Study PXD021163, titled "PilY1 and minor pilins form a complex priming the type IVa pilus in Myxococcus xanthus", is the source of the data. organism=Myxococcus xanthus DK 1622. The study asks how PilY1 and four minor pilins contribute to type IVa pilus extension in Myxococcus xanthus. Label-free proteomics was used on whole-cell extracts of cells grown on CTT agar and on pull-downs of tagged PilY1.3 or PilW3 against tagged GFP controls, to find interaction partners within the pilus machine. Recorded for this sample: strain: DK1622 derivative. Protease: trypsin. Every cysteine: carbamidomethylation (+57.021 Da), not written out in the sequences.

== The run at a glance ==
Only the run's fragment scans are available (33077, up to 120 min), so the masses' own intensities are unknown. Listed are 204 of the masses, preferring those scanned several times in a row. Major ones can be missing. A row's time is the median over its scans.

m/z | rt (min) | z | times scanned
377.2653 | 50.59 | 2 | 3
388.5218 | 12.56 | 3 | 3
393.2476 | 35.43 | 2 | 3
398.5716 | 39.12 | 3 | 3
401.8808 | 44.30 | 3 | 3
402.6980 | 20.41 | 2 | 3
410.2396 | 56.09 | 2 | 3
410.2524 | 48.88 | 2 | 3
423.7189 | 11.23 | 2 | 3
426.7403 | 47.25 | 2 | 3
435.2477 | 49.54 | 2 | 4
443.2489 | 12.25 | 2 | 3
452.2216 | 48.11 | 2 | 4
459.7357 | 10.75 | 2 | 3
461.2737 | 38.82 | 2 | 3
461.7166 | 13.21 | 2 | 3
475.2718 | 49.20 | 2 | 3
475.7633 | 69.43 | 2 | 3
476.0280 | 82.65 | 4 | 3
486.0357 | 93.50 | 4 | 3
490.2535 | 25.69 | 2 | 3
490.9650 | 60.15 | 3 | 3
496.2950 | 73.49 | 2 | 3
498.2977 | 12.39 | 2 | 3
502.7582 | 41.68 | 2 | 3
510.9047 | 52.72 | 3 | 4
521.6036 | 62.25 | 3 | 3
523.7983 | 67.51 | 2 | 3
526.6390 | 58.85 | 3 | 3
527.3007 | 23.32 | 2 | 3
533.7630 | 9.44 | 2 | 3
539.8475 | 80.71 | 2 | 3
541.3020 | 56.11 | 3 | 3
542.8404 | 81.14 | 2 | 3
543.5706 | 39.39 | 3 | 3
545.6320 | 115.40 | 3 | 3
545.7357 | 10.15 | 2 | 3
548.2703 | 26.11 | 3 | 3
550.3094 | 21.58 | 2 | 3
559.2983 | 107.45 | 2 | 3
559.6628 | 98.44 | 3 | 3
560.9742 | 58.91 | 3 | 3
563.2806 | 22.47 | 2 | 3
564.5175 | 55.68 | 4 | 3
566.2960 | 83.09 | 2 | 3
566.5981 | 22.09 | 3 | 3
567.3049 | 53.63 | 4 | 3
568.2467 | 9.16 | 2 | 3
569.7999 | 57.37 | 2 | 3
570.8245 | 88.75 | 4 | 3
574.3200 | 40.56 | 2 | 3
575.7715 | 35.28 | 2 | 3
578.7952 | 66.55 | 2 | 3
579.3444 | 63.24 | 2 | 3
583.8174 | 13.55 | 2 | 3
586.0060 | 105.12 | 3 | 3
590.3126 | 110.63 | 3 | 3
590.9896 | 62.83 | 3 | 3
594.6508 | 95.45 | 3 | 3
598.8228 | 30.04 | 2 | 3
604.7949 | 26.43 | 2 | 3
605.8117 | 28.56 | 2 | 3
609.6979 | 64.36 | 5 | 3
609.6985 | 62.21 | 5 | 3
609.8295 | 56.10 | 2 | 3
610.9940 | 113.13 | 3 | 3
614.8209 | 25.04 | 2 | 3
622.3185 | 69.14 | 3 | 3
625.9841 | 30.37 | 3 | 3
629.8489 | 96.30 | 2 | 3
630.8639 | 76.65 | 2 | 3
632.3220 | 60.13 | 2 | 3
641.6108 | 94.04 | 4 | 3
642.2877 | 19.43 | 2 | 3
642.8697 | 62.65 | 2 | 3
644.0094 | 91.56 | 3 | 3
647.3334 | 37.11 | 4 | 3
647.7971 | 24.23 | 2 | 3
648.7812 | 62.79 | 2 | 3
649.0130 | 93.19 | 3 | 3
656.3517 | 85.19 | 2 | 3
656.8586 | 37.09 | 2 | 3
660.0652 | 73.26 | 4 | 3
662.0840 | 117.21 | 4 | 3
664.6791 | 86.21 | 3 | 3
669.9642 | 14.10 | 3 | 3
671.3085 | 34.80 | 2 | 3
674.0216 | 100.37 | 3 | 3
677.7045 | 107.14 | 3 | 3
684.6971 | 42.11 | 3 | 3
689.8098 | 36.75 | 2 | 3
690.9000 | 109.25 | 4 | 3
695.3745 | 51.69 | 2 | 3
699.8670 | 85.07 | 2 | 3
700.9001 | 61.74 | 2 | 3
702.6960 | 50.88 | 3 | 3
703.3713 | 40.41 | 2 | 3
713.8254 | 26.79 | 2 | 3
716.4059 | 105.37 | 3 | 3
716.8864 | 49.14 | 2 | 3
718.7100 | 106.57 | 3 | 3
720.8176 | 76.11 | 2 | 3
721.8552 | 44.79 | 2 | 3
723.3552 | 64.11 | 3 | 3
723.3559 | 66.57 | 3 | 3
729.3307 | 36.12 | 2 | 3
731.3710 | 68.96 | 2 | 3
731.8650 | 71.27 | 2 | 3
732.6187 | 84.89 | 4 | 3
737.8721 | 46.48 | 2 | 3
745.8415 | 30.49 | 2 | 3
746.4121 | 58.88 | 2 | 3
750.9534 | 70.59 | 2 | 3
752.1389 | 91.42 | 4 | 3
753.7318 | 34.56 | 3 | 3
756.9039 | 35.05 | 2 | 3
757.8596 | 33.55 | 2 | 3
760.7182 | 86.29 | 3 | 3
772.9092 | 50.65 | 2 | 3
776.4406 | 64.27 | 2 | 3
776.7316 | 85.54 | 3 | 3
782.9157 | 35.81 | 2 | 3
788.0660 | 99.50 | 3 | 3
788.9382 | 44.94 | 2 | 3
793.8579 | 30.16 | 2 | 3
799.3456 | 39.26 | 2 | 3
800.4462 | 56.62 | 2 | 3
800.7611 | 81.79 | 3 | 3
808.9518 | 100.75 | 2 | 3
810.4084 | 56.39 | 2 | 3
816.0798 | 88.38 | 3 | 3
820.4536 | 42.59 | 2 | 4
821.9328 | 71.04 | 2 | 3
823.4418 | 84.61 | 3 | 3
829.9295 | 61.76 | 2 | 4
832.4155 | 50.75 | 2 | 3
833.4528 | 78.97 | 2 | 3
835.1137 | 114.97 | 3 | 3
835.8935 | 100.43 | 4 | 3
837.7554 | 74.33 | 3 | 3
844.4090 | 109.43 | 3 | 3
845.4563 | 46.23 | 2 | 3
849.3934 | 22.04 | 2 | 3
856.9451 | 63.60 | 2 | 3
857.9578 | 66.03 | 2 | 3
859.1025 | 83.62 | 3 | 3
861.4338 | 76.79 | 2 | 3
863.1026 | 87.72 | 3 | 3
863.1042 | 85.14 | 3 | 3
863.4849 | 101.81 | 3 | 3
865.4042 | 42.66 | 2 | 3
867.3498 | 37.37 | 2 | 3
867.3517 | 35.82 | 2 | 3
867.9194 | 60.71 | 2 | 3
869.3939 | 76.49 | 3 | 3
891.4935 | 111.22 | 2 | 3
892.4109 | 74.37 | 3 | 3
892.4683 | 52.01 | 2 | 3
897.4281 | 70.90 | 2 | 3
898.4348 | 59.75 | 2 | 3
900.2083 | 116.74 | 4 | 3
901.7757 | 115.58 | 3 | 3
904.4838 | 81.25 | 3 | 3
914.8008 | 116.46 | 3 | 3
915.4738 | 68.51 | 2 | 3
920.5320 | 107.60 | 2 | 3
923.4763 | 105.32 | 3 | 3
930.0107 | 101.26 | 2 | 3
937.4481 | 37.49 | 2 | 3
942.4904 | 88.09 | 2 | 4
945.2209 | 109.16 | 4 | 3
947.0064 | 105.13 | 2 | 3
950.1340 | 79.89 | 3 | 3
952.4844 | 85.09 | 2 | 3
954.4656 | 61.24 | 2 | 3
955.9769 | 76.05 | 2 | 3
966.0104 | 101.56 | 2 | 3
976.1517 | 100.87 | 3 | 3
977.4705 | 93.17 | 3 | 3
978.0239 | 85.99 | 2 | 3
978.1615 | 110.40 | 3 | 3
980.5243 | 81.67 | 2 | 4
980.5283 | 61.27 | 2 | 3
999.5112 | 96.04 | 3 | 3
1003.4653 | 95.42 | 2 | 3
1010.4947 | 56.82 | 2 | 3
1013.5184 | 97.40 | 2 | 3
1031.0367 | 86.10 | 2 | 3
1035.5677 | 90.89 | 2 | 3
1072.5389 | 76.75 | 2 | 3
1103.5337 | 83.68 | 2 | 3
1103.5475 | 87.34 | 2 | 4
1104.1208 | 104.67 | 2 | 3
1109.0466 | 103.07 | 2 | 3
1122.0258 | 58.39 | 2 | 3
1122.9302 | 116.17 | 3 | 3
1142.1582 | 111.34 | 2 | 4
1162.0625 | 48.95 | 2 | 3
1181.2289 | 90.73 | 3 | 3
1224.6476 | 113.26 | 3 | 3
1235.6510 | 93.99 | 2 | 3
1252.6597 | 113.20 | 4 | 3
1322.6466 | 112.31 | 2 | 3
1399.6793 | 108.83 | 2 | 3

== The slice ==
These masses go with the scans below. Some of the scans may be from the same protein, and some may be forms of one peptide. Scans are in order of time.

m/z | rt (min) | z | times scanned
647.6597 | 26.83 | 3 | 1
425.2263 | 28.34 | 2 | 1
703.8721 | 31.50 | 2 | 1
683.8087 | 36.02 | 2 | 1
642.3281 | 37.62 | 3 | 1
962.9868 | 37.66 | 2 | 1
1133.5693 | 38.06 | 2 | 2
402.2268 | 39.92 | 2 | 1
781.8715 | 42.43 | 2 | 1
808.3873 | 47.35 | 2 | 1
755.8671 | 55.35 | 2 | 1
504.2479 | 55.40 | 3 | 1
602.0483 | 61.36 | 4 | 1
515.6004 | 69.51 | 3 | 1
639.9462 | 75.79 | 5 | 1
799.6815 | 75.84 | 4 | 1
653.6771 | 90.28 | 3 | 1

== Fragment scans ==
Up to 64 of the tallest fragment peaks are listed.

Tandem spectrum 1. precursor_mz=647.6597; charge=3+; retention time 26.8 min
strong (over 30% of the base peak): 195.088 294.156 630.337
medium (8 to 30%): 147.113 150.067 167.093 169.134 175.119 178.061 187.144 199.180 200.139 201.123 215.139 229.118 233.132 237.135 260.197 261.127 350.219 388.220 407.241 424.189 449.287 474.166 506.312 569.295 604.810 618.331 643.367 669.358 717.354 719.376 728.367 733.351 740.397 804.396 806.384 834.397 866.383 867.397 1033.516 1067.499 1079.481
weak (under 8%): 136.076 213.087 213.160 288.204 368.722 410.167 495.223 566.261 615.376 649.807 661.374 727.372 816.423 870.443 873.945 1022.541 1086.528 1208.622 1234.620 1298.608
Possible identities:
- GHVIVHPDGPQAPNM[Oxidation]DLK (confidence 99%)
Annotation:
147.113	y1
167.093	a2
195.088	b2
260.197	y2
294.156	b3
350.219	internal-HVI
407.241	b4
449.287	internal-HVIV
474.166	internal-PNM[Oxidation]D
495.223	internal-PDGPQ
506.312	b5
566.261	internal-PDGPQA
569.295	b11^2
604.810	b12^2
615.376	a6
643.367	b6
649.807	y12^2
669.358	y6-64
733.351	y6
740.397	y7-64
804.396	y7
873.945	y16^2
1086.528	y10
1208.622	b12
1298.608	y12

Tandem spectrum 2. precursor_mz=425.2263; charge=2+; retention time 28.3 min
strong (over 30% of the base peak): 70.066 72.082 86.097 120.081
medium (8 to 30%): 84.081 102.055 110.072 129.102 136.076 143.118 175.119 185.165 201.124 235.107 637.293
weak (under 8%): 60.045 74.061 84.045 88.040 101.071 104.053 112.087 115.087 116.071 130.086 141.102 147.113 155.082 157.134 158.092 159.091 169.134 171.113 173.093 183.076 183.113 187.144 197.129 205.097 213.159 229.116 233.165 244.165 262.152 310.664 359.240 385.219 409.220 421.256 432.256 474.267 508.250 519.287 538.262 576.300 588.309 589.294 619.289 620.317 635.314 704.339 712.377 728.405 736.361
Possible identities:
- LVEGFER (confidence 95%)
Annotation:
72.082	imm V
84.045	imm E-18
86.097	imm L/I
102.055	imm E
112.087	imm R-17
120.081	imm F
158.092	y1-17
175.119	y1
185.165	a2
201.124	internal-VE-28
205.097	internal-GF
213.159	b2
229.116	internal-VE
508.250	y4
619.289	y5-18
637.293	y5
736.361	y6

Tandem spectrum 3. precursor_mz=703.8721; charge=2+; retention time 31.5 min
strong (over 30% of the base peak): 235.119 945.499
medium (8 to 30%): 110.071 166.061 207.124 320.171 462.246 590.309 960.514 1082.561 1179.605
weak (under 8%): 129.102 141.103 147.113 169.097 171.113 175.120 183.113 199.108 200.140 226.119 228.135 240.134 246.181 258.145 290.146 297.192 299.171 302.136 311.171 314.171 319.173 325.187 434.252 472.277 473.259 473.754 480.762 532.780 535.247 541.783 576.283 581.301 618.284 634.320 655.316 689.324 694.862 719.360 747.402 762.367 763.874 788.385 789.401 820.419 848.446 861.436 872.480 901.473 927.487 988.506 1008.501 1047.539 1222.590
Possible identities:
- AGVPHPTLVSESGR (confidence 99%)
Annotation:
110.071	imm H
171.113	internal-PT-28
175.120	y1
199.108	internal-PT
200.140	a3
207.124	internal-PH-28
228.135	b3
235.119	internal-PH
297.192	a4
319.173	y3
325.187	b4
434.252	a5
462.246	b5
473.259	y9^2
532.780	y10-18^2
535.247	y5
541.783	y10^2
581.301	y11-18^2
590.309	y11^2
634.320	y6
694.862	parent-18^2
747.402	y7
848.446	y8
927.487	y9-18
945.499	y9
1082.561	y10
1179.605	y11

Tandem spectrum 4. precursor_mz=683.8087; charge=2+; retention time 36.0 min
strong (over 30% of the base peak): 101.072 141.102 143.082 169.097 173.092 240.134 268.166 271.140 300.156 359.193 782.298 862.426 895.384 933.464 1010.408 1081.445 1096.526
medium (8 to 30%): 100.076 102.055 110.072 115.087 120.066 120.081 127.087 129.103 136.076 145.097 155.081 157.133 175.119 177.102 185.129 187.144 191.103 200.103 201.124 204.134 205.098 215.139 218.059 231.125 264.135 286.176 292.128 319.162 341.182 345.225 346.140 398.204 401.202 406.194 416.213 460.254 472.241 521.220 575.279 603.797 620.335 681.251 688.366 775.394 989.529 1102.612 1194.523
Possible identities:
- ATLADITCDSDGK (confidence 99%)
Annotation:
129.103	y1-18
145.097	a2
155.081	b2-18
173.092	b2
204.134	y2
268.166	b3-18
286.176	b3
300.156	internal-LAD
319.162	y3
401.202	internal-TLAD
406.194	y4
472.241	b5
521.220	y5
681.251	y6
782.298	y7
895.384	y8
1010.408	y9
1081.445	y10
1194.523	y11
Another precursor seems to contribute: AAQYASSIDDVAR, 2+, precursor 683.83. Ions: b2 143.082, y1 175.119, b3 271.140, y3 345.225, y4 460.254, y5 575.279, y6 688.366, y7 775.394, y8 862.426, y9 933.464, y10 1096.526

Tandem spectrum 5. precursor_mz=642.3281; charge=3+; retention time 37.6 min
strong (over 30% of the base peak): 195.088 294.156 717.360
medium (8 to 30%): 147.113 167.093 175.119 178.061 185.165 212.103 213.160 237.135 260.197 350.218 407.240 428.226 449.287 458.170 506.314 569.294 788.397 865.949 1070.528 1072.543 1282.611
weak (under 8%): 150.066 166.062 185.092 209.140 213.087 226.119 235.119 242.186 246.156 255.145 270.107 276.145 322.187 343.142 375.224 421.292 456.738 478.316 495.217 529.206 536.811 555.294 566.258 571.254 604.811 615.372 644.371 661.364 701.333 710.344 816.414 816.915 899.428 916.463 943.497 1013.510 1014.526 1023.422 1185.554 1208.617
Against scan 1, this peptide measures about 15.99 Da lighter. Recurring here: scan 1's b3, b4, b5, b11^2, b12, b12^2, y1 and y2. Moved by the same mass, divided by the ion's charge: scan 1's y6 to 717.360, y7 to 788.397, y10 to 1070.528, y12 to 1282.611, y16^2 to 865.949.
Possible identities:
- GHVIVHPDGPQAPNMDLK (confidence 99%)
Annotation:
147.113	y1
167.093	a2
185.092	internal-PD-28
185.165	internal-VI-28
195.088	b2
209.140	internal-HV-28
212.103	internal-PN
213.087	internal-PD
213.160	internal-VI
226.119	internal-PQ
235.119	internal-HP
237.135	internal-HV
242.186	y2-18
260.197	y2
270.107	internal-PDG
276.145	b3-18
294.156	b3
322.187	b6^2
343.142	internal-PNM
350.218	internal-HVI
375.224	y3
407.240	b4
428.226	b8^2
449.287	internal-HVIV
456.738	b9^2
458.170	internal-PNMD
478.316	a5
495.217	internal-PDGPQ
506.314	b5
566.258	internal-PDGPQA
569.294	b11^2
571.254	internal-PNMDL
604.811	b12^2
701.333	y13-18^2
710.344	y13^2
717.360	y6
788.397	y7
816.414	y15^2
816.915	y15^2 13C
865.949	y16^2
899.428	y8-17
916.463	y8
1013.510	y9
1070.528	y10
1185.554	y11
1208.617	b12
1282.611	y12

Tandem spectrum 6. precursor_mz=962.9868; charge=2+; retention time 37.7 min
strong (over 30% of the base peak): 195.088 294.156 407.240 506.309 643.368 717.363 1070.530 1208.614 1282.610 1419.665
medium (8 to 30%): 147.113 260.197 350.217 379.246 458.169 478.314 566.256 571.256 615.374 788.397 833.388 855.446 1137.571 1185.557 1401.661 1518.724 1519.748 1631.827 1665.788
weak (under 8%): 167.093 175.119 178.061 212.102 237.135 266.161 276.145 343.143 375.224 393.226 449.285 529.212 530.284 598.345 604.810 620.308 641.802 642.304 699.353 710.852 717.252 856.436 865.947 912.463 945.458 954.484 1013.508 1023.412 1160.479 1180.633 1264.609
The same neutral mass as scan 5, at another charge and at about the same time. Shared peaks include scan 5's y3, y6, y7, y9, y10, y11, y12 and y16^2.
Possible identities:
- GHVIVHPDGPQAPNMDLK (confidence 99%)
Annotation:
147.113	y1
167.093	a2
195.088	b2
212.102	internal-PN
237.135	internal-HV
260.197	y2
266.161	a3
276.145	b3-18
294.156	b3
343.143	internal-PNM
350.217	internal-HVI
375.224	y3
379.246	a4
407.240	b4
449.285	internal-HVIV
458.169	internal-PNMD
478.314	a5
506.309	b5
566.256	internal-PDGPQA
571.256	internal-PNMDL
604.810	b12^2
615.374	a6
620.308	y5
641.802	y12^2
642.304	y12^2 13C
643.368	b6
699.353	y6-18
717.363	y6
788.397	y7
833.388	b16^2
855.446	b8
865.947	y16^2
912.463	b9
954.484	parent-17^2
1013.508	y9
1070.530	y10
1137.571	b11
1185.557	y11
1208.614	b12
1264.609	y12-18
1282.610	y12
1401.661	y13-18
1419.665	y13
1518.724	y14
1631.827	y15
1665.788	b16

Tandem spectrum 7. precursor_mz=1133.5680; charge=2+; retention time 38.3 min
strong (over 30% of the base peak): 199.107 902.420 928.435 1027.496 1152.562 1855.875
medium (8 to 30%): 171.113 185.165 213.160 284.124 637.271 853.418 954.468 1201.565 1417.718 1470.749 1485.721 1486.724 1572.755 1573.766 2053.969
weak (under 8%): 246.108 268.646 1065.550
Possible identities:
- LVPTPDASGARPTTPPAGASGTSGT (confidence 90%)
Annotation:
171.113	internal-PT-28
185.165	a2
199.107	internal-PT
213.160	b2
246.108	y3-18
284.124	internal-PDA
637.271	y8
902.420	y11
928.435	y21^2
1027.496	y23^2
1065.550	b11
1201.565	y14
1485.721	y17
1486.724	y17 13C
1572.755	y18
1573.766	y18 13C
1855.875	y21
2053.969	y23

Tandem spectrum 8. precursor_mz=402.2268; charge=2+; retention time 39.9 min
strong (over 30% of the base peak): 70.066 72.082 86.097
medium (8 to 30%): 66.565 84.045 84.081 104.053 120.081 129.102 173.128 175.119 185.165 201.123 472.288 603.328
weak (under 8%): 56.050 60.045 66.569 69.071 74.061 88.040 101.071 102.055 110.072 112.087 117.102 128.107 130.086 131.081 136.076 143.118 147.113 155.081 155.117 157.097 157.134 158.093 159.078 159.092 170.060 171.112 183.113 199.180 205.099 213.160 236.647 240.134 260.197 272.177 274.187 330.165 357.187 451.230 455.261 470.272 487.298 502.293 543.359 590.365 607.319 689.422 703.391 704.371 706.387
Possible identities:
- VTMPSLR (confidence 95%)
Annotation:
60.045	imm S
70.066	imm P
72.082	imm V
74.061	imm T
86.097	imm L/I
104.053	imm M
112.087	imm R-17
158.093	y1-17
173.128	a2
175.119	y1
183.113	b2-18
201.123	b2
236.647	y4^2
455.261	y4-17
472.288	y4
603.328	y5
704.371	y6

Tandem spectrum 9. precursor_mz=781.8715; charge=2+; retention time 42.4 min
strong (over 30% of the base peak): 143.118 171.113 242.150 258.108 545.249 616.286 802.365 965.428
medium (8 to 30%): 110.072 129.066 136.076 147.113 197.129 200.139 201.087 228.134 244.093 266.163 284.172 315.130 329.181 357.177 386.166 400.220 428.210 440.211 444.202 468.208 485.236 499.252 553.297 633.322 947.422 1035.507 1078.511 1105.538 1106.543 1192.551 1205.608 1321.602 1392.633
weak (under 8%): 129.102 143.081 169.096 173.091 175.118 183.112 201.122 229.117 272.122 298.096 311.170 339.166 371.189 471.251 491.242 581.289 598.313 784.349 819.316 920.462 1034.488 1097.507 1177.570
Possible identities:
- VAAENIYWATCHK (confidence 99%)
Annotation:
110.072	imm H
129.102	y1-18
136.076	imm Y
143.081	internal-AA
143.118	a2
147.113	y1
171.113	b2
173.091	internal-AT
200.139	internal-NI-28
201.087	internal-AE
228.134	internal-NI
242.150	b3
244.093	internal-EN
266.163	y2-18
272.122	internal-AAE
284.172	y2
298.096	internal-CH
315.130	internal-AEN
339.166	internal-ENI-18
357.177	internal-ENI
371.189	b4
386.166	internal-AAEN
444.202	y3
468.208	b5-17
485.236	b5
545.249	y4
581.289	b6-17
598.313	b6
616.286	y5
784.349	y6-18
802.365	y6
947.422	y7-18
965.428	y7
1078.511	y8
1192.551	y9
1321.602	y10
1392.633	y11

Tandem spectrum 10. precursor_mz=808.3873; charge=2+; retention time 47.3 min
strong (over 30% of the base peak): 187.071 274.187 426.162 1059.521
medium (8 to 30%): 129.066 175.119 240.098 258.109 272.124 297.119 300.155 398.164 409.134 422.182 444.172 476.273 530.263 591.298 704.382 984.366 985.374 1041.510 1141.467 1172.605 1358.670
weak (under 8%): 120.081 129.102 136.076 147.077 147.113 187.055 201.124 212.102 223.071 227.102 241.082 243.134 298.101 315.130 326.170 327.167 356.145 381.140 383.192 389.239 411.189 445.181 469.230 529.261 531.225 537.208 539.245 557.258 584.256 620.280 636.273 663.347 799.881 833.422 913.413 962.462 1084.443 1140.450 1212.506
Possible identities:
- EQGEIPEELDSLEK (confidence 99%)
Annotation:
129.102	y1-18
147.113	y1
187.071	internal-GE
201.124	internal-SL
227.102	internal-PE
240.098	b2-18
241.082	b2-17
243.134	internal-EI
258.109	b2
297.119	b3-18
298.101	b3-17
300.155	internal-GEI
315.130	b3
356.145	internal-PEE
389.239	y3
426.162	b4-18
444.172	b4
469.230	internal-EIPE
476.273	y4
529.261	a5
530.263	y9^2
539.245	b5-18
557.258	b5
584.256	internal-PEELD
591.298	y5
704.382	y6
799.881	parent-17^2
833.422	y7
962.462	y8
1041.510	y9-18
1059.521	y9
1172.605	y10
1358.670	y12
Another precursor seems to contribute: VGDMAGVGCMVDSCR, 2+, precursor 807.33. Ions: y1 175.119, b3 272.124, y3 422.182, b6 531.225, y4 537.208, y5 636.273, y8 984.366

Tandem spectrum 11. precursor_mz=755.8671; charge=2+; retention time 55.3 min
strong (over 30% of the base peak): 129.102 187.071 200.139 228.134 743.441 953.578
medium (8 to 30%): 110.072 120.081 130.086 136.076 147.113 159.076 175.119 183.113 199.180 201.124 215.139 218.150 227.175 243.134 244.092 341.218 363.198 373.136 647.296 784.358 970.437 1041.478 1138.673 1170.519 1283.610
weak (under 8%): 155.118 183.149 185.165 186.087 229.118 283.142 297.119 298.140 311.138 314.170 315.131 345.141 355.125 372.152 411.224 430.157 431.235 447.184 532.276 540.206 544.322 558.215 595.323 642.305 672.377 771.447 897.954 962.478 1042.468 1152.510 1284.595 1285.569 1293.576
Possible identities:
- NLLEAWHDAQDAK (confidence 99%)
Annotation:
110.072	imm H
129.102	y1-18
130.086	y1-17
147.113	y1
200.139	a2
201.124	y2-17
218.150	y2
228.134	b2
314.170	internal-LEA
315.131	internal-DAQ
341.218	b3
532.276	y5
642.305	y11^2
647.296	y6
784.358	y7
970.437	y8
1041.478	y9
1152.510	y10-18
1170.519	y10
1283.610	y11
1293.576	b11
Another precursor seems to contribute: DAGEGQPIPALVSTR, 2+, precursor 755.90. Ions: y1 175.119, b2 187.071, b3 244.092, y3 363.198, b4 373.136, b5 430.157, b6 558.215, y7 743.441, y9 953.578

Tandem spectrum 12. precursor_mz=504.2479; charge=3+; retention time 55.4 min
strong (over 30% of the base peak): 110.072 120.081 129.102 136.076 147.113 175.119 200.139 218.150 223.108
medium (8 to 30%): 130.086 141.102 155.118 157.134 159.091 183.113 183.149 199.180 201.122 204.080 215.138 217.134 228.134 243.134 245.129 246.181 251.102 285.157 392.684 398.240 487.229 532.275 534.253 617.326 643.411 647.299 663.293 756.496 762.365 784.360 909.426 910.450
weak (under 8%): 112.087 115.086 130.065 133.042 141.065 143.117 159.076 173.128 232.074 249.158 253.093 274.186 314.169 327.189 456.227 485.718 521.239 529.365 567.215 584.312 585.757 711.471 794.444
Same neutral mass as scan 11, at another charge and at about the same time. Shared peaks include that scan's b2, y1, y2, y5, y6 and y7.
Possible identities:
- NLLEAWHDAQDAK (confidence 99%)
Annotation:
110.072	imm H
129.102	y1-18
130.086	y1-17
147.113	y1
159.091	imm W
200.139	a2
201.122	y2-17
218.150	y2
228.134	b2
314.169	internal-LEA
392.684	y7^2
485.718	y8^2
521.239	y9^2
532.275	y5
585.757	y10^2
647.299	y6
784.360	y7

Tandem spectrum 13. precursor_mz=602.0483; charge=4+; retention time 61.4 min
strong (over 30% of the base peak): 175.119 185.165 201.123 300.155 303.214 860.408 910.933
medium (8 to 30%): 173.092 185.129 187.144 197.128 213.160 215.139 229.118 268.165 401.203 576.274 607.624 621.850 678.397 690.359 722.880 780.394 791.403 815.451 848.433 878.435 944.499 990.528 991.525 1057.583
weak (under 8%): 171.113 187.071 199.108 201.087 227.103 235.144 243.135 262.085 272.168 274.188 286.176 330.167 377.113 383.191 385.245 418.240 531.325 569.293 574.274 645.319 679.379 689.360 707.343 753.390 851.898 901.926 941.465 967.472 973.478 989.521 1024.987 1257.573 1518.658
Possible identities:
- ATLADITCDSDGKIEHFIDKR (confidence 99%)
Annotation:
173.092	b2
175.119	y1
185.129	internal-LA
187.071	internal-AD
187.144	internal-TL-28
197.128	internal-TL-18
201.123	internal-DI-28
215.139	internal-TL
229.118	internal-DI
243.135	internal-IE
262.085	internal-TC
268.165	b3-18
286.176	b3
300.155	internal-LAD
303.214	y2
330.167	internal-DIT
377.113	internal-TCD
401.203	internal-TLAD
418.240	y3
531.325	y4
607.624	y15^3
621.850	y10^2
645.319	y16^3
678.397	y5
707.343	y18^3
722.880	y12^2
780.394	y13^2
815.451	y6
851.898	y14-17^2
860.408	y14^2
901.926	y15-18^2
910.933	y15^2
944.499	y7
967.472	y16^2
1024.987	y17^2
1057.583	y8
Another precursor seems to contribute: LVLSTSPFSPR, 2+, precursor 602.34. Ions: b2 213.160, y6 690.359, y7 791.403, y8 878.435, y9 991.525

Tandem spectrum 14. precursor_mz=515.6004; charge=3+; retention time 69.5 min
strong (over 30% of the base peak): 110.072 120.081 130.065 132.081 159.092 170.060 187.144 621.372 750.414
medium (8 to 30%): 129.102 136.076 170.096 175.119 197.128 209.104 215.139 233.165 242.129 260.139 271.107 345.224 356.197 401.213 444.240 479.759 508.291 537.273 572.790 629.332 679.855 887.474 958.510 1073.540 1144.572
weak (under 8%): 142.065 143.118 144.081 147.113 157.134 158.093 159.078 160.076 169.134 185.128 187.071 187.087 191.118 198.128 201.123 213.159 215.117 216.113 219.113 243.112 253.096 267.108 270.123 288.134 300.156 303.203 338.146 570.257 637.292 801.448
Possible identities:
- WTLADAHELYGIR (confidence 99%)
Annotation:
110.072	imm H
136.076	imm Y
157.134	internal-LA-28
158.093	y1-17
159.078	internal-AD-28
159.092	imm W
175.119	y1
185.128	internal-LA
187.071	internal-AD
187.144	internal-TL-28
197.128	internal-TL-18
209.104	internal-AH
215.139	internal-TL
260.139	a2
267.108	internal-HE
270.123	b2-18
288.134	b2
300.156	internal-LAD
338.146	internal-AHE
345.224	y3
444.240	y7^2
479.759	y8^2
508.291	y4
537.273	y9^2
572.790	y10^2
621.372	y5
629.332	y11^2
679.855	y12^2
750.414	y6
887.474	y7
958.510	y8
1073.540	y9
1144.572	y10

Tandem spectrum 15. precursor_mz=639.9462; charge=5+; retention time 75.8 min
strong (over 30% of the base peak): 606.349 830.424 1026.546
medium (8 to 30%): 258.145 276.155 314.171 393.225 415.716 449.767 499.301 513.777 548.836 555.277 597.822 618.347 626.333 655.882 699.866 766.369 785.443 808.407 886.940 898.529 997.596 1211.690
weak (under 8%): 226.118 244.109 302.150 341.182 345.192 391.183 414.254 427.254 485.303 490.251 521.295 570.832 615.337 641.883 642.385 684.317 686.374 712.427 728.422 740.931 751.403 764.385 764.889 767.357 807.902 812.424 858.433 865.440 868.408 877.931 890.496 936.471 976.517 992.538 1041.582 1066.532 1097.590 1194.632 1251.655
Possible identities:
- AVVAHHAVLVVDVLGTSEFGPAPVPDKVDEK (confidence 99%)
Annotation:
226.118	internal-GPA
258.145	y2-18
276.155	y2
302.150	internal-FGP
314.171	internal-VVD
341.182	internal-PDK
391.183	y3
393.225	b8^2
415.716	y7^2
427.254	internal-LVVD
449.767	b9^2
490.251	y4
499.301	b10^2
513.777	y9^2
548.836	b11^2
555.277	internal-PDKVD
597.822	y11^2
606.349	b12^2
615.337	b6
618.347	y5
626.333	y12^2
655.882	b13^2
684.317	internal-PDKVDE
686.374	b7
699.866	y13^2
712.427	b14^2
740.931	b15^2
764.385	y14^2
764.889	y14^2 13C
785.443	b8
807.902	y15^2
808.407	y15^2 13C
830.424	y7
858.433	y16^2
877.931	y17-18^2
886.940	y17^2
890.496	b18-18^2
898.529	b9
992.538	b20-18^2
997.596	b10
1026.546	y9
1097.590	y10
1194.632	y11
1211.690	b12
1251.655	y12

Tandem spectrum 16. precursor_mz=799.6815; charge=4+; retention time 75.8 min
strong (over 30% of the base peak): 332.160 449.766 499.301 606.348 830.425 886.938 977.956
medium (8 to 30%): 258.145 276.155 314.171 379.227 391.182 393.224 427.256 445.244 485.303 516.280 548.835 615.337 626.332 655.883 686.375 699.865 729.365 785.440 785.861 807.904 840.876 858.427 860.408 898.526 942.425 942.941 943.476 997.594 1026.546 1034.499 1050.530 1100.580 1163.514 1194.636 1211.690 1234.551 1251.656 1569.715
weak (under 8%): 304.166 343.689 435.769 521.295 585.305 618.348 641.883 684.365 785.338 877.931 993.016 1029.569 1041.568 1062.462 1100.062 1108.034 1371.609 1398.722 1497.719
The same neutral mass as scan 15, in a different charge state and at about the same time. Recurring here: scan 15's y9, y11, y12, y12^2, y13^2, y15^2, y16^2 and y17^2.
Possible identities:
- AVVAHHAVLVVDVLGTSEFGPAPVPDKVDEK (confidence 99%)
Annotation:
258.145	y2-18
276.155	y2
314.171	internal-VVD
343.689	b7^2
391.182	y3
393.224	b8^2
427.256	internal-LVVD
449.766	b9^2
499.301	b10^2
548.835	b11^2
606.348	b12^2
615.337	b6
618.348	y5
626.332	y12^2
655.883	b13^2
686.375	b7
699.865	y13^2
785.440	b8
807.904	y15^2
830.425	y7
858.427	y16^2
877.931	y17-18^2
886.938	y17^2
898.526	b9
943.476	y18^2
993.016	y19^2
997.594	b10
1026.546	y9
1050.530	y20^2
1100.062	y21^2
1194.636	y11
1211.690	b12
1251.656	y12
1398.722	y13

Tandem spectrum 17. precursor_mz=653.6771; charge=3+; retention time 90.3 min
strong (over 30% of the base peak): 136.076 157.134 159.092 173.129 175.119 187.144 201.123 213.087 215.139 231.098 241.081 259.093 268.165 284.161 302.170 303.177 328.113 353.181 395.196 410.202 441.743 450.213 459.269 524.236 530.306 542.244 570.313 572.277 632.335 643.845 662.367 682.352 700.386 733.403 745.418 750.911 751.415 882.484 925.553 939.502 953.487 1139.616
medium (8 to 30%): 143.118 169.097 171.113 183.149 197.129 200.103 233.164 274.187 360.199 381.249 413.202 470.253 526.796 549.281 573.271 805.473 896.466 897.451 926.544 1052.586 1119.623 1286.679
Possible identities:
- EESLTLFSLGHLSLEQR (confidence 99%)
Annotation:
175.119	y1
231.098	a2
241.081	b2-18
259.093	b2
284.161	internal-SLT-18
302.170	internal-SLT
303.177	y2
328.113	b3-18
441.743	y7^2
470.253	y8^2
526.796	y9^2
542.244	b5-18
570.313	y10^2
632.335	y5
643.845	y11^2
700.386	y12^2
745.418	y6
750.911	y13^2
751.415	y13^2 13C
882.484	y7
939.502	y8
1052.586	y9
1139.616	y10
1286.679	y11

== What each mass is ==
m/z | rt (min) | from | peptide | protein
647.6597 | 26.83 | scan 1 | GHVIVHPDGPQAPNM[Oxidation]DLK | speA
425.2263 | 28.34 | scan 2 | LVEGFER | Sigma-54 dependent transcriptional regulator, Fis family (Q1DG24)
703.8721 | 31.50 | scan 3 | AGVPHPTLVSESGR | speA
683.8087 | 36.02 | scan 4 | ATLADITCDSDGK | speA
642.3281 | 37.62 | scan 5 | GHVIVHPDGPQAPNMDLK | speA
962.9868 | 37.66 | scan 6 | GHVIVHPDGPQAPNMDLK | speA
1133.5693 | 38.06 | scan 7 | LVPTPDASGARPTTPPAGASGTSGT | speA
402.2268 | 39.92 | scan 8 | VTMPSLR | Sigma-54 dependent transcriptional regulator, Fis family (Q1DG24)
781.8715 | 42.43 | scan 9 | VAAENIYWATCHK | speA
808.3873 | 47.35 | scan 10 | EQGEIPEELDSLEK | speA
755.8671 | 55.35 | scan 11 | NLLEAWHDAQDAK | speA
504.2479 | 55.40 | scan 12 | NLLEAWHDAQDAK | speA
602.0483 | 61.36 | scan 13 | ATLADITCDSDGKIEHFIDKR | speA
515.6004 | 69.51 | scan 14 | WTLADAHELYGIR | speA
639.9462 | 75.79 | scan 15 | AVVAHHAVLVVDVLGTSEFGPAPVPDKVDEK | speA
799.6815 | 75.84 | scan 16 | AVVAHHAVLVVDVLGTSEFGPAPVPDKVDEK | speA
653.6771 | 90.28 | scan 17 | EESLTLFSLGHLSLEQR | speA

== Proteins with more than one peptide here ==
- Scans 1, 3, 4, 5, 6, 7, 9, 10, 11, 12, 13, 14, 15, 16 and 17: 11 peptides of Biosynthetic arginine decarboxylase (speA, Q1D8R4). These scans cover residues 30-42, 55-72, 351-395, 414-456, 463-476, 518-538 and 672-696 of its 696 residues.
- Scans 2 and 8: 2 peptides of Sigma-54 dependent transcriptional regulator, Fis family (MXAN_0116, Q1DG24). These scans cover residues 304-310 and 397-403 of its 446 residues.